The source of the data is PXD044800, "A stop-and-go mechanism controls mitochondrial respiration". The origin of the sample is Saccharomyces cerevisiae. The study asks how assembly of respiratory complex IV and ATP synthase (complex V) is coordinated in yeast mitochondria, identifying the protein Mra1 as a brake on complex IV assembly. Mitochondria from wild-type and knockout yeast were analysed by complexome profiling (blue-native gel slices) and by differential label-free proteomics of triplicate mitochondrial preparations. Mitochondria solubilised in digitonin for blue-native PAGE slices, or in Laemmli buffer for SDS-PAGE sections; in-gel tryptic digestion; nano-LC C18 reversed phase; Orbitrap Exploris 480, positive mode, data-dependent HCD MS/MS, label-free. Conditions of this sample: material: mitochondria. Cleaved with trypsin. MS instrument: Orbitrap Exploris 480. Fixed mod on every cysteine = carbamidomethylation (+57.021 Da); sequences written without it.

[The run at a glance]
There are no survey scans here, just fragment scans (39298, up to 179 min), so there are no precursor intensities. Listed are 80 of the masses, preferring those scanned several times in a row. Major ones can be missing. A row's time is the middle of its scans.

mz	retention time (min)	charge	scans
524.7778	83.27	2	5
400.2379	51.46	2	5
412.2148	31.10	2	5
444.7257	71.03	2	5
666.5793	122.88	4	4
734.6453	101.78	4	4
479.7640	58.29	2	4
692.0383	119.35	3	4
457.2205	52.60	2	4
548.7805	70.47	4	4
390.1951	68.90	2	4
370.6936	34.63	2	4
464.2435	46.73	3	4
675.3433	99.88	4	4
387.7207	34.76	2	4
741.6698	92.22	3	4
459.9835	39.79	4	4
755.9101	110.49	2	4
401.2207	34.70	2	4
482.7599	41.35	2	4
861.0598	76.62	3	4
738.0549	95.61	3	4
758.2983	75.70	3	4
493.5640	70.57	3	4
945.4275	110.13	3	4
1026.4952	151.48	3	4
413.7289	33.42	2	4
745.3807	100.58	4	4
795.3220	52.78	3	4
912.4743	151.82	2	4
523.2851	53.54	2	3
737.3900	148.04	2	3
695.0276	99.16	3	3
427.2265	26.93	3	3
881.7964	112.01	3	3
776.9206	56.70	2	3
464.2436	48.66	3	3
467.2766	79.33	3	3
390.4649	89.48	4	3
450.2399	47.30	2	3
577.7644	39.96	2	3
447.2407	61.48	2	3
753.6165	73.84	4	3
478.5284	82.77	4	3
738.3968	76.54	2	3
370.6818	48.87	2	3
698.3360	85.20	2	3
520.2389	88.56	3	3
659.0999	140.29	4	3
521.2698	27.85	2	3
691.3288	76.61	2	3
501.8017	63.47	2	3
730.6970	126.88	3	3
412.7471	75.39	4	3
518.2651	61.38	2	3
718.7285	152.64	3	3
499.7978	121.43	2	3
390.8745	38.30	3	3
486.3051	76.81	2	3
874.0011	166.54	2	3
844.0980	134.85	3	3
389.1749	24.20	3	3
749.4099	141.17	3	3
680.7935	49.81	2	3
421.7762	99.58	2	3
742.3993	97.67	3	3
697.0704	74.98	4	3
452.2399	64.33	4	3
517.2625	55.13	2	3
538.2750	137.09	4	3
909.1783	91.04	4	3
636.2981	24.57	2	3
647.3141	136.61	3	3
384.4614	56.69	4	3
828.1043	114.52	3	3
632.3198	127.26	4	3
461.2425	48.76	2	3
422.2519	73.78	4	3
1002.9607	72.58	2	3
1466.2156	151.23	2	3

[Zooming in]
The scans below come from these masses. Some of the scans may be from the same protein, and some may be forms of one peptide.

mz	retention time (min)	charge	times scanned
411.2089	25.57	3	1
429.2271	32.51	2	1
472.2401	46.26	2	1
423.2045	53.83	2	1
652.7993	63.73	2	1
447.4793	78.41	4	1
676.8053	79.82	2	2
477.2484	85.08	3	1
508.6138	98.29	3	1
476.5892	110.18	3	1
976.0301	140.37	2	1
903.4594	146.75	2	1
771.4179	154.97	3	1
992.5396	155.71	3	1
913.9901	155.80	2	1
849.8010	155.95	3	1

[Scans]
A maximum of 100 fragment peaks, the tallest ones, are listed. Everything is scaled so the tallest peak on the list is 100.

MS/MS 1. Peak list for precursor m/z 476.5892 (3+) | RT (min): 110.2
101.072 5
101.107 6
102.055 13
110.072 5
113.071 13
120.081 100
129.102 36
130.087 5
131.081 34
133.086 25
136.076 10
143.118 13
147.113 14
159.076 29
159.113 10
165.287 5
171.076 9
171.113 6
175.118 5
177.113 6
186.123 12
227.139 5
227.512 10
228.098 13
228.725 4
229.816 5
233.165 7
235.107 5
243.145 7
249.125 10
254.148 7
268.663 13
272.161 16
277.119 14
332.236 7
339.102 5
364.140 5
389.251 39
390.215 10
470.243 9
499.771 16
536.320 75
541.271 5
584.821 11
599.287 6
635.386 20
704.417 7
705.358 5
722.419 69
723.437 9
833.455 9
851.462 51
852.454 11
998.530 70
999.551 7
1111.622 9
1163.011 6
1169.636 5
Explained peaks:
- 147.113: y1
- 389.251: y4
- 536.320: y5
- 268.663: y5^2
- 635.386: y6
- 722.419: y7
- 851.462: y8
- 998.530: y9
- 499.771: y9^2
- 1111.622: y10
- 584.821: y11^2
- 390.215: y11^3
- 159.076: b2
- 129.102: y1-18
- 130.087: y1-17
- 704.417: y7-18
- 833.455: y8-18
- 131.081: a2
- 143.118: internal-GL-28
- 171.113: internal-GL
- 186.123: internal-GK
- 243.145: internal-GGK
- 249.125: internal-FE-28
- 254.148: internal-TGL-18
- 272.161: internal-TGL
- 277.119: internal-FE
- 101.107: imm(K)
- 102.055: imm(E)
- 120.081: imm(F)
Putative peptide: ASTGLFESVFGGKK
Confidence in the match: firm, 99%
Also possible: none
Source protein: Mitochondrial aspartate-glutamate transporter AGC1 (AGC1, Q12482)

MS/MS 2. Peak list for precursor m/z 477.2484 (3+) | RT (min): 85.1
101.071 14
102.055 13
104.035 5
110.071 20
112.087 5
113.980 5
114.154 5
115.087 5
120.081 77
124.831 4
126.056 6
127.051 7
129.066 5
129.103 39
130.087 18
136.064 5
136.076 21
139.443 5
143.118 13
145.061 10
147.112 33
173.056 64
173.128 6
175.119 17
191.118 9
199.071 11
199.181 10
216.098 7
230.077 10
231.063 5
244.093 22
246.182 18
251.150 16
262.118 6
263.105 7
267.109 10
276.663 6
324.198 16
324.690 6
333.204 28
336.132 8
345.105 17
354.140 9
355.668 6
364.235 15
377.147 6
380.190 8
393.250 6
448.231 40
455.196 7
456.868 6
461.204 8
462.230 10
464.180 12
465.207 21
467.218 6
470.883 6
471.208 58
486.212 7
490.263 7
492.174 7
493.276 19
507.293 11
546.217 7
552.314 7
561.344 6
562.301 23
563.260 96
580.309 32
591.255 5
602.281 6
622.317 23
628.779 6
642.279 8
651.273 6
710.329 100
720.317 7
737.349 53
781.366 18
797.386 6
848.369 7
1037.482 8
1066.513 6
Explained peaks:
- 147.112: y1
- 246.182: y2
- 393.250: y3
- 507.293: y4
- 622.317: y5
- 737.349: y6
- 1066.513: y9
- 602.281: y10^2
- 364.235: b3
- 493.276: b4
- 580.309: b5
- 462.230: b8^2
- 1037.482: b9
- 129.103: y1-18
- 130.087: y1-17
- 490.263: y4-17
- 720.317: y6-17
- 562.301: b5-18
- 199.181: a2
- 552.314: a5
- 336.132: internal-HES-18
- 345.105: internal-DDN
- 354.140: internal-HES
- 377.147: internal-DNF
- 380.190: internal-LHE
- 492.174: internal-DDNF
- 102.055: imm(E)
- 110.071: imm(H)
- 120.081: imm(F)
Putative peptide: LLHESIDDNFVK
Confidence in the match: firm, 99%
Also possible: none
Source protein: Mitochondrial aspartate-glutamate transporter AGC1 (AGC1, Q12482)

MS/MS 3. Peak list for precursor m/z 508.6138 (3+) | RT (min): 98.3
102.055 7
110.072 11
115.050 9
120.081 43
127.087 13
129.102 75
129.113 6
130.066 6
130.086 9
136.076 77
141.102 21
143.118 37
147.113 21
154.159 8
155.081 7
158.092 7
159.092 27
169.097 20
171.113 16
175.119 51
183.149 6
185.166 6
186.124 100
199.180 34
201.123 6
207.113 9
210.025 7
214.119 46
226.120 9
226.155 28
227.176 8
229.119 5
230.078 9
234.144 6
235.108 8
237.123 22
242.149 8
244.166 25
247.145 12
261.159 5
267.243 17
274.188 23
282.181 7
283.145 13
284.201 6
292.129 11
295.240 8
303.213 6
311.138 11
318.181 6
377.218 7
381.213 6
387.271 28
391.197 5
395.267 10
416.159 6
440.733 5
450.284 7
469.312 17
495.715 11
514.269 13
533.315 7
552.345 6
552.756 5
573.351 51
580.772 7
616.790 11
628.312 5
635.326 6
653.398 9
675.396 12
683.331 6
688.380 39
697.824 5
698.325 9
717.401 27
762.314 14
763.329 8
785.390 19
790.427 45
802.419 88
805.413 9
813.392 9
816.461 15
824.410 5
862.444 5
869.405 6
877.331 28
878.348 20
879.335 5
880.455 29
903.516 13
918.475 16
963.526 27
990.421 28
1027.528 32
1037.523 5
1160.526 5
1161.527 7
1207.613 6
Explained peaks:
- 147.113: y1
- 244.166: y2
- 469.312: y4
- 717.401: y6
- 880.455: y7
- 440.733: y7^2
- 1027.528: y8
- 514.269: y8^2
- 214.119: b2
- 129.102: y1-18
- 130.086: y1-17
- 226.155: y2-18
- 653.398: y6-64
- 816.461: y7-64
- 862.444: y7-18
- 963.526: y8-64
- 1037.523: b9-18
- 186.124: a2
- 318.181: internal-GIF
- 120.081: imm(F)
- 136.076: imm(Y)
Putative peptide: NVIGIFYTM[+15.9949]PKPK
Confidence in the match: firm, 99%
Also possible: none
Source protein: Mitochondrial import inner membrane translocase subunit TIM54 (TIM54, P47045)

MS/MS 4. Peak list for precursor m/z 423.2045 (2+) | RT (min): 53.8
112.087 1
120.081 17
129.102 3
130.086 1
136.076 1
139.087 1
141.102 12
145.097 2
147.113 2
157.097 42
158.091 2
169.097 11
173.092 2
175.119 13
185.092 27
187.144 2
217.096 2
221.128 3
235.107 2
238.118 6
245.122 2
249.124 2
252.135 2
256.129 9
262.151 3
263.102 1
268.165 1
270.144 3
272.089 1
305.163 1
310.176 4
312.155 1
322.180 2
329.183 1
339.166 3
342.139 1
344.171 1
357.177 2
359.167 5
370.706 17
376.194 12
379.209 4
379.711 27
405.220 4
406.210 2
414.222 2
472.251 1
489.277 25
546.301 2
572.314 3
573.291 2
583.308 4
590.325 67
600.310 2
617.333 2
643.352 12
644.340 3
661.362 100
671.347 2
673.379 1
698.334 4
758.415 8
Explained peaks:
- 147.113: y1
- 310.176: y2
- 583.308: y5
- 698.334: y6
- 263.102: b2
- 129.102: y1-18
- 130.086: y1-17
- 235.107: a2
- 120.081: imm(F)
- 136.076: imm(Y)
Putative peptide: FDSSVYK
Confidence in the match: good, 90%
Also possible: none
Source protein: Mitochondrial aspartate-glutamate transporter AGC1 (AGC1, Q12482)

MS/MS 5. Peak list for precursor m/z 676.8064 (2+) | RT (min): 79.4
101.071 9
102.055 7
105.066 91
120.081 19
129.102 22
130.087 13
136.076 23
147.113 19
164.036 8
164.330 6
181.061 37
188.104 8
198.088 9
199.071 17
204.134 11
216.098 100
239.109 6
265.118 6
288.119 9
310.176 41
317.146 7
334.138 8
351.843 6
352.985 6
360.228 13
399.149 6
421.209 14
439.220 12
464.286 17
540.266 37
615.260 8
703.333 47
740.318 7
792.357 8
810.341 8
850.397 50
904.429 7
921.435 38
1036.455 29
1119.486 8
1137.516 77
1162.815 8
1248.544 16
Explained peaks:
- 147.113: y1
- 703.333: y7
- 850.397: y8
- 1036.455: y10
- 1137.516: y11
- 216.098: b2
- 317.146: b3
- 129.102: y1-18
- 130.087: y1-17
- 1119.486: y11-18
- 198.088: b2-18
- 199.071: b2-17
- 188.104: a2
- 288.119: internal-TEG
- 334.138: internal-EGF
- 102.055: imm(E)
- 120.081: imm(F)
Putative peptide: NTTEGFGNGVNDK
Confidence in the match: good, 90%
Also possible: none
Source protein: Vacuolar fusion protein CCZ1 (CCZ1, P38273)

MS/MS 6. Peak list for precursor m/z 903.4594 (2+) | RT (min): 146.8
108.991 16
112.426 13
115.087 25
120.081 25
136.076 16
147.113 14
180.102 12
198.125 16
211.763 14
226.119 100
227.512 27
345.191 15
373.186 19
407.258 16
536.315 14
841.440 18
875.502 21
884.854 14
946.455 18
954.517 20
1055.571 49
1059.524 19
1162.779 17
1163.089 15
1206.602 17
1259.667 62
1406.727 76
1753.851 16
Explained peaks:
- 147.113: y1
- 407.258: y3
- 536.315: y4
- 841.440: y7
- 954.517: y8
- 1055.571: y9
- 1259.667: y11
- 1406.727: y12
- 226.119: internal-PQ
- 373.186: internal-PQF
- 120.081: imm(F)
- 136.076: imm(Y)
Putative peptide: SSPQFGFTLAAYELFK
Confidence in the match: firm, 99%
Also possible: none
Source protein: Mitochondrial aspartate-glutamate transporter AGC1 (AGC1, Q12482)

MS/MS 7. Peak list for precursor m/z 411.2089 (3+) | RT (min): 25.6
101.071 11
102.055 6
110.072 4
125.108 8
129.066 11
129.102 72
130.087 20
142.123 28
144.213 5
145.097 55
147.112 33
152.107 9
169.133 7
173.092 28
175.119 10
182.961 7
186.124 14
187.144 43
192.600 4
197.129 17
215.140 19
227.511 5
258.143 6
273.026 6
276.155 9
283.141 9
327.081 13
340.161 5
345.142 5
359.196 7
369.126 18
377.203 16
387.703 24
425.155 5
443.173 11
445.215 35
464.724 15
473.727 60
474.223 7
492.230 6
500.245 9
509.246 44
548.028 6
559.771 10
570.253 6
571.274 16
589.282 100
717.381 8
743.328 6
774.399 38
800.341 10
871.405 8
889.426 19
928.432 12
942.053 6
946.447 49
Explained peaks:
- 147.112: y1
- 276.155: y2
- 377.203: y3
- 492.230: y4
- 589.282: y5
- 717.381: y6
- 359.196: y6^2
- 774.399: y7
- 387.703: y7^2
- 889.426: y8
- 445.215: y8^2
- 946.447: y9
- 473.727: y9^2
- 509.246: y10^2
- 559.771: y11^2
- 215.140: b2
- 129.102: y1-18
- 130.087: y1-17
- 258.143: y2-18
- 474.223: y4-18
- 571.274: y5-18
- 928.432: y9-18
- 464.724: y9-18^2
- 500.245: y10-18^2
- 197.129: b2-18
- 187.144: a2
- 101.071: internal-AG-28
- 129.066: internal-AG
- 145.097: internal-TA-28
- 173.092: internal-TA
- 186.124: internal-GK
- 345.142: internal-TAGN[+0.9840]
- 443.173: internal-PDTE
- 102.055: imm(E)
Putative peptide: LTAGN[+0.9840]GKPDTEK
Confidence in the match: firm, 99%
Also possible: none
Source protein: Mitochondrial aspartate-glutamate transporter AGC1 (AGC1, Q12482)

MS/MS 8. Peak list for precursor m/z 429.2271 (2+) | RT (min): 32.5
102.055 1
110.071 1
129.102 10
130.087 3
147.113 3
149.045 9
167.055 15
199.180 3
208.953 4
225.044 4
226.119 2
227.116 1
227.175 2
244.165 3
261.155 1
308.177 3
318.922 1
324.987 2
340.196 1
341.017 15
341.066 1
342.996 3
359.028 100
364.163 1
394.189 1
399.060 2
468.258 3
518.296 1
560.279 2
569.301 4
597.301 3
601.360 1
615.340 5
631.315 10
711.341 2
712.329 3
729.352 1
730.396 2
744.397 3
Explained peaks:
- 147.113: y1
- 729.352: y6
- 340.196: b3
- 468.258: b4
- 711.341: b6
- 129.102: y1-18
- 130.087: y1-17
- 712.329: y6-17
- 226.119: b4-17^2
- 102.055: imm(E)
Putative peptide: KT[-18.0106]QQNEK
Confidence in the match: speculative, 20%
Also possible: KQNPNEK [speculative, 15%]
Another sequence also explains some of the peaks.
Source protein: 26S proteasome regulatory subunit RPN3 (RPN3, P40016), if the peptide is right

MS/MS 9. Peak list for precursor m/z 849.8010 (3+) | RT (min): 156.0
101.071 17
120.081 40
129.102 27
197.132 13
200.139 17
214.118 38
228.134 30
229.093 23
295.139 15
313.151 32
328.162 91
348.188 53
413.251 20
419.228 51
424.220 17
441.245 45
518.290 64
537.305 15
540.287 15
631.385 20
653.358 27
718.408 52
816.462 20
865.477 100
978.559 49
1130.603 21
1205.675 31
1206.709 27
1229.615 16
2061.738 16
Explained peaks:
- 348.188: y3
- 419.228: y4
- 518.290: y5
- 631.385: y6
- 718.408: y7
- 865.477: y8
- 978.559: y9
- 1205.675: y11
- 214.118: b2
- 328.162: b3
- 441.245: b4
- 1229.615: b11
- 129.102: y1-18
- 424.220: b4-17
- 537.305: b5-17
- 413.251: a4
- 200.139: internal-NI-28
- 228.134: internal-NI
- 229.093: internal-NN
- 295.139: internal-PSQ-18
- 313.151: internal-PSQ
- 653.358: internal-PSQINL
- 101.071: imm(Q)
- 120.081: imm(F)
Putative peptide: VNNIIEFSPSQINLLFSIVANSK
Confidence in the match: firm, 99%
Also possible: none
Source protein: Mitochondrial aspartate-glutamate transporter AGC1 (AGC1, Q12482)

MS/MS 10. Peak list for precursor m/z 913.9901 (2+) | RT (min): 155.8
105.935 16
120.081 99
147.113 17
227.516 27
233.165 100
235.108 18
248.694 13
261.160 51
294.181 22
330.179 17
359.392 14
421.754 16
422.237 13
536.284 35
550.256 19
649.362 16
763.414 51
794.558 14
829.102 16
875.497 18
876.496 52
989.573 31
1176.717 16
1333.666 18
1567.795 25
Explained peaks:
- 147.113: y1
- 294.181: y2
- 422.237: y3
- 536.284: y4
- 649.362: y5
- 763.414: y6
- 876.496: y7
- 989.573: y8
- 261.160: b2
- 330.179: b3-18
- 233.165: a2
- 235.108: internal-SF
- 120.081: imm(F)
Putative peptide: FLSFDDLLLNLNQFK
Confidence in the match: firm, 99%
Also possible: none
Source protein: Mitochondrial aspartate-glutamate transporter AGC1 (AGC1, Q12482)

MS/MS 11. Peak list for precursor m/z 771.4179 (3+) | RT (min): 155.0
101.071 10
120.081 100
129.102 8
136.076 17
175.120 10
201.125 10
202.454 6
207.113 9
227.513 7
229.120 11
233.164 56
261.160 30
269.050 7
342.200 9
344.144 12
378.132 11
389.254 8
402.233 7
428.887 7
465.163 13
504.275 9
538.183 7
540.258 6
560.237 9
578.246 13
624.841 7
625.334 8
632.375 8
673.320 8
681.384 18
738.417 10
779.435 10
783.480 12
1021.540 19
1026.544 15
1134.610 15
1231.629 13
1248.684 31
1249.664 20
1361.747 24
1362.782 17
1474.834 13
Against scan 10, this peptide measures about 485.27 Da heavier. Recurring here: that scan's b2. Moved by the same mass: scan 10's y1 to 632.375 (y5 here), y2 to 779.435 (y6 here), y4 to 1021.540 (y8 here), y5 to 1134.610 (y9 here), y6 to 1248.684 (y10 here).
Explained peaks:
- 175.120: y1
- 389.254: y3
- 504.275: y4
- 632.375: y5
- 779.435: y6
- 1021.540: y8
- 1134.610: y9
- 1248.684: y10
- 624.841: y10^2
- 1361.747: y11
- 681.384: y11^2
- 1474.834: y12
- 1026.544: y17^2
- 261.160: b2
- 1231.629: y10-17
- 233.164: a2
- 201.125: internal-LS
- 229.120: internal-DL
- 344.144: internal-DDL
- 378.132: internal-FDD
- 465.163: internal-SFDD
- 101.071: imm(Q)
- 120.081: imm(F)
Putative peptide: FLSFDDLLLNLNQFKDTIR
Confidence in the match: firm, 99%
Also possible: none
Source protein: Mitochondrial aspartate-glutamate transporter AGC1 (AGC1, Q12482)

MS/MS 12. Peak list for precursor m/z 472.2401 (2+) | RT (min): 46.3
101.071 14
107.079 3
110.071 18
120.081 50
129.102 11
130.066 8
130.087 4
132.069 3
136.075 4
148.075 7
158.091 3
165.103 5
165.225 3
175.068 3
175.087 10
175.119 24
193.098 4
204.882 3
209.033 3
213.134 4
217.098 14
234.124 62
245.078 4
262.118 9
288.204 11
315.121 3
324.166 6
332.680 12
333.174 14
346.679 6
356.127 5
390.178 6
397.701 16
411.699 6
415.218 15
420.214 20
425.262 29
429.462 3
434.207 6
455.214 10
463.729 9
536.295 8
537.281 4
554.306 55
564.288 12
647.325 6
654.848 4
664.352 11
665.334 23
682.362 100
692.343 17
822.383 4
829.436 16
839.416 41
Explained peaks:
- 175.119: y1
- 288.204: y2
- 425.262: y3
- 554.306: y4
- 682.362: y5
- 829.436: y6
- 415.218: y6^2
- 262.118: b2
- 390.178: b3
- 158.091: y1-17
- 536.295: y4-18
- 537.281: y4-17
- 664.352: y5-18
- 665.334: y5-17
- 332.680: y5-18^2
- 333.174: y5-17^2
- 234.124: a2
- 463.729: parent-17^2
- 101.071: imm(Q)
- 110.071: imm(H)
- 120.081: imm(F)
Putative peptide: NFQEHLR
Confidence in the match: firm, 99%
Also possible: none
Source protein: Mitochondrial aspartate-glutamate transporter AGC1 (AGC1, Q12482)

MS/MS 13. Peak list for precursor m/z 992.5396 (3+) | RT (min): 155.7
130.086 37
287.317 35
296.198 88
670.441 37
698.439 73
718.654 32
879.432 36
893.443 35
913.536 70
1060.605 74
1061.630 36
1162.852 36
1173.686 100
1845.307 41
Explained peaks:
- 698.439: y6
- 1060.605: y9
- 1173.686: y10
- 913.536: b8
- 130.086: y1-17
- 296.198: b3-18
Putative peptide: LSLFPEIISGASAGACQVIFTNPLEIVK isolated at M+1
Confidence in the match: tentative, 60%
Also possible: none
Source protein: Mitochondrial aspartate-glutamate transporter AGC1 (AGC1, Q12482), if the peptide is right

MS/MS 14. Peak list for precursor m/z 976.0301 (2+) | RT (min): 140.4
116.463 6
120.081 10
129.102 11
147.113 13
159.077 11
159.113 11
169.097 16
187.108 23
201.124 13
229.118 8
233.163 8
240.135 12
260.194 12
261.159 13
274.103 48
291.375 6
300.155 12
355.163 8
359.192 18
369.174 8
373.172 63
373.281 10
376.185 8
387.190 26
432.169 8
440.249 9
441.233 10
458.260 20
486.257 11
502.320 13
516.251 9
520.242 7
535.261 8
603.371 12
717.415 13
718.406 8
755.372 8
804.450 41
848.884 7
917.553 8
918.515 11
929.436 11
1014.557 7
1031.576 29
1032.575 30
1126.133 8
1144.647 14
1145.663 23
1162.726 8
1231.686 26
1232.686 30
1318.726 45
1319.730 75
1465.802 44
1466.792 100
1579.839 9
Explained peaks:
- 147.113: y1
- 260.194: y2
- 373.281: y3
- 502.320: y4
- 603.371: y5
- 717.415: y6
- 804.450: y7
- 1031.576: y9
- 1144.647: y10
- 1231.686: y11
- 1318.726: y12
- 1465.802: y13
- 187.108: b2
- 373.172: b4
- 486.257: b5
- 129.102: y1-18
- 1014.557: y9-17
- 169.097: b2-18
- 240.135: b3-18
- 355.163: b4-18
- 159.113: a2
- 458.260: a5
- 159.077: internal-SA
- 201.124: internal-SL
- 229.118: internal-DI
- 233.163: internal-IF-28
- 261.159: internal-IF
- 274.103: internal-SAD
- 300.155: internal-ADI
- 376.185: internal-DIF
- 387.190: internal-SADI
- 120.081: imm(F)
- 1032.575: y9 M+1
- 1232.686: y11 M+1
Putative peptide: VSADIFSSLNLSNTELLK
Confidence in the match: good, 90%
Also possible: none
Source protein: Mitochondrial aspartate-glutamate transporter AGC1 (AGC1, Q12482)

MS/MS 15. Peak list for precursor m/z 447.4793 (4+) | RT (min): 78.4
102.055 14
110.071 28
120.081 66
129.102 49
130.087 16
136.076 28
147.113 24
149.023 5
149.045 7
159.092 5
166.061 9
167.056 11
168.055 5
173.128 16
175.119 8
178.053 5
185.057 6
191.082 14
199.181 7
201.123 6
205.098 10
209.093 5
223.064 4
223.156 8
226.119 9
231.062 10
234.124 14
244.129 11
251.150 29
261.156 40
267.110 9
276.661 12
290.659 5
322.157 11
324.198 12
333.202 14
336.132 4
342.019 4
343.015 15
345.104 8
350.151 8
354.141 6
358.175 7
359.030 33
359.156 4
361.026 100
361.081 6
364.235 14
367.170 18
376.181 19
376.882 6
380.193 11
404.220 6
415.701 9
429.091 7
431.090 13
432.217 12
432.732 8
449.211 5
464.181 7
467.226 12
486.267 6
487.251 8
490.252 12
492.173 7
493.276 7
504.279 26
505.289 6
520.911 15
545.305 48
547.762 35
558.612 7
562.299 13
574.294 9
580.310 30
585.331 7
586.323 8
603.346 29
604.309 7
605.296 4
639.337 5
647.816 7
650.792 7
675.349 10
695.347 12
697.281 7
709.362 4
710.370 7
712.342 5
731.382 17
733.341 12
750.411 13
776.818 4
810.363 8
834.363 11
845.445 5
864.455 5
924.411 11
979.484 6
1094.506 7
Relative to scan 2, the neutral mass is about 357.16 Da heavier. The peaks in common include that scan's b3, b4, b5 and y1. Shifted by that mass: that scan's y2 to 603.346 (y5 here), y3 to 750.411 (y6 here), y4 to 864.455 (y7 here), y5 to 979.484 (y8 here), y6 to 1094.506 (y9 here).
Explained peaks:
- 147.113: y1
- 261.156: y2
- 376.181: y3
- 504.279: y4
- 603.346: y5
- 750.411: y6
- 864.455: y7
- 432.732: y7^2
- 979.484: y8
- 490.252: y8^2
- 1094.506: y9
- 547.762: y9^2
- 604.309: y10^2
- 647.816: y11^2
- 432.217: y11^3
- 712.342: y12^2
- 520.911: y13^3
- 558.612: y14^3
- 364.235: b3
- 493.276: b4
- 580.310: b5
- 290.659: b5^2
- 129.102: y1-18
- 130.087: y1-17
- 244.129: y2-17
- 358.175: y3-18
- 359.156: y3-17
- 486.267: y4-18
- 487.251: y4-17
- 585.331: y5-18
- 586.323: y5-17
- 562.299: b5-18
- 199.181: a2
- 336.132: internal-HES-18
- 345.104: internal-DDN
- 354.141: internal-HES
- 380.193: internal-LHE
- 467.226: internal-LHES
- 492.173: internal-DDNF
- 102.055: imm(E)
- 110.071: imm(H)
- 120.081: imm(F)
Putative peptide: LLHESIDDNFVKDNK
Confidence in the match: firm, 99%
Also possible: none
Source protein: Mitochondrial aspartate-glutamate transporter AGC1 (AGC1, Q12482)

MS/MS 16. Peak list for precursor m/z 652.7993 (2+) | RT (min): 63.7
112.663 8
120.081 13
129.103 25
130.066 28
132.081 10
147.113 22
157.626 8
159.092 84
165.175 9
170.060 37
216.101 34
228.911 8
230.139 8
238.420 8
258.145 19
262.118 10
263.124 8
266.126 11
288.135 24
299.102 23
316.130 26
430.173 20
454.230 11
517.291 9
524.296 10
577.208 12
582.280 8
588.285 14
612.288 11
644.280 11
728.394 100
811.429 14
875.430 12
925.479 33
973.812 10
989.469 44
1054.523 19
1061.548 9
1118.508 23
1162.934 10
Explained peaks:
- 147.113: y1
- 728.394: y6
- 875.430: y7
- 989.469: y8
- 1118.508: y9
- 316.130: b2
- 430.173: b3
- 577.208: b4
- 129.103: y1-18
- 258.145: y2-17
- 811.429: y7-64
- 925.479: y8-64
- 1054.523: y9-64
- 288.135: a2
- 454.230: internal-PNLE
- 159.092: imm(W)
Putative peptide: WENM[+15.9949]PNLEQK
Confidence in the match: firm, 99%
Also possible: none
Source protein: Cytochrome c oxidase subunit 5B, mitochondrial (COX5B, P00425)

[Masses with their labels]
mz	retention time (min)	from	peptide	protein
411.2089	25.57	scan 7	LTAGN[+0.9840]GKPDTEK	AGC1
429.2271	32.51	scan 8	KT[-18.0106]QQNEK (only a guess)	RPN3, if the peptide is right
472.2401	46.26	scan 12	NFQEHLR	AGC1
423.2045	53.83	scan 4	FDSSVYK	AGC1
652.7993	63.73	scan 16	WENM[+15.9949]PNLEQK	COX5B
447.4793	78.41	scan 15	LLHESIDDNFVKDNK	AGC1
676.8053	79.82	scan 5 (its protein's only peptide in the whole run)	NTTEGFGNGVNDK	CCZ1 (rests on one peptide)
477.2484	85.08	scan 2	LLHESIDDNFVK	AGC1
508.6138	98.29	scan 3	NVIGIFYTM[+15.9949]PKPK	TIM54
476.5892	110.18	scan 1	ASTGLFESVFGGKK	AGC1
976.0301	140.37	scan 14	VSADIFSSLNLSNTELLK	AGC1
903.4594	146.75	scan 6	SSPQFGFTLAAYELFK	AGC1
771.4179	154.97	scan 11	FLSFDDLLLNLNQFKDTIR	AGC1
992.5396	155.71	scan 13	LSLFPEIISGASAGACQVIFTNPLEIVK isolated at M+1 (uncertain)	AGC1, if the peptide is right
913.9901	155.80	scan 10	FLSFDDLLLNLNQFK	AGC1
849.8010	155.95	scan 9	VNNIIEFSPSQINLLFSIVANSK	AGC1

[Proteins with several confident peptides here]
- Scans 1, 2, 4, 6, 7, 9, 10, 11, 12, 14 and 15: 11 peptides of Mitochondrial aspartate-glutamate transporter AGC1 (AGC1, Q12482). These scans cover residues 49-60, 181-214, 292-309, 372-394, 465-478, 796-811 and 885-898 of its 902 residues. Scan 13 may belong here too.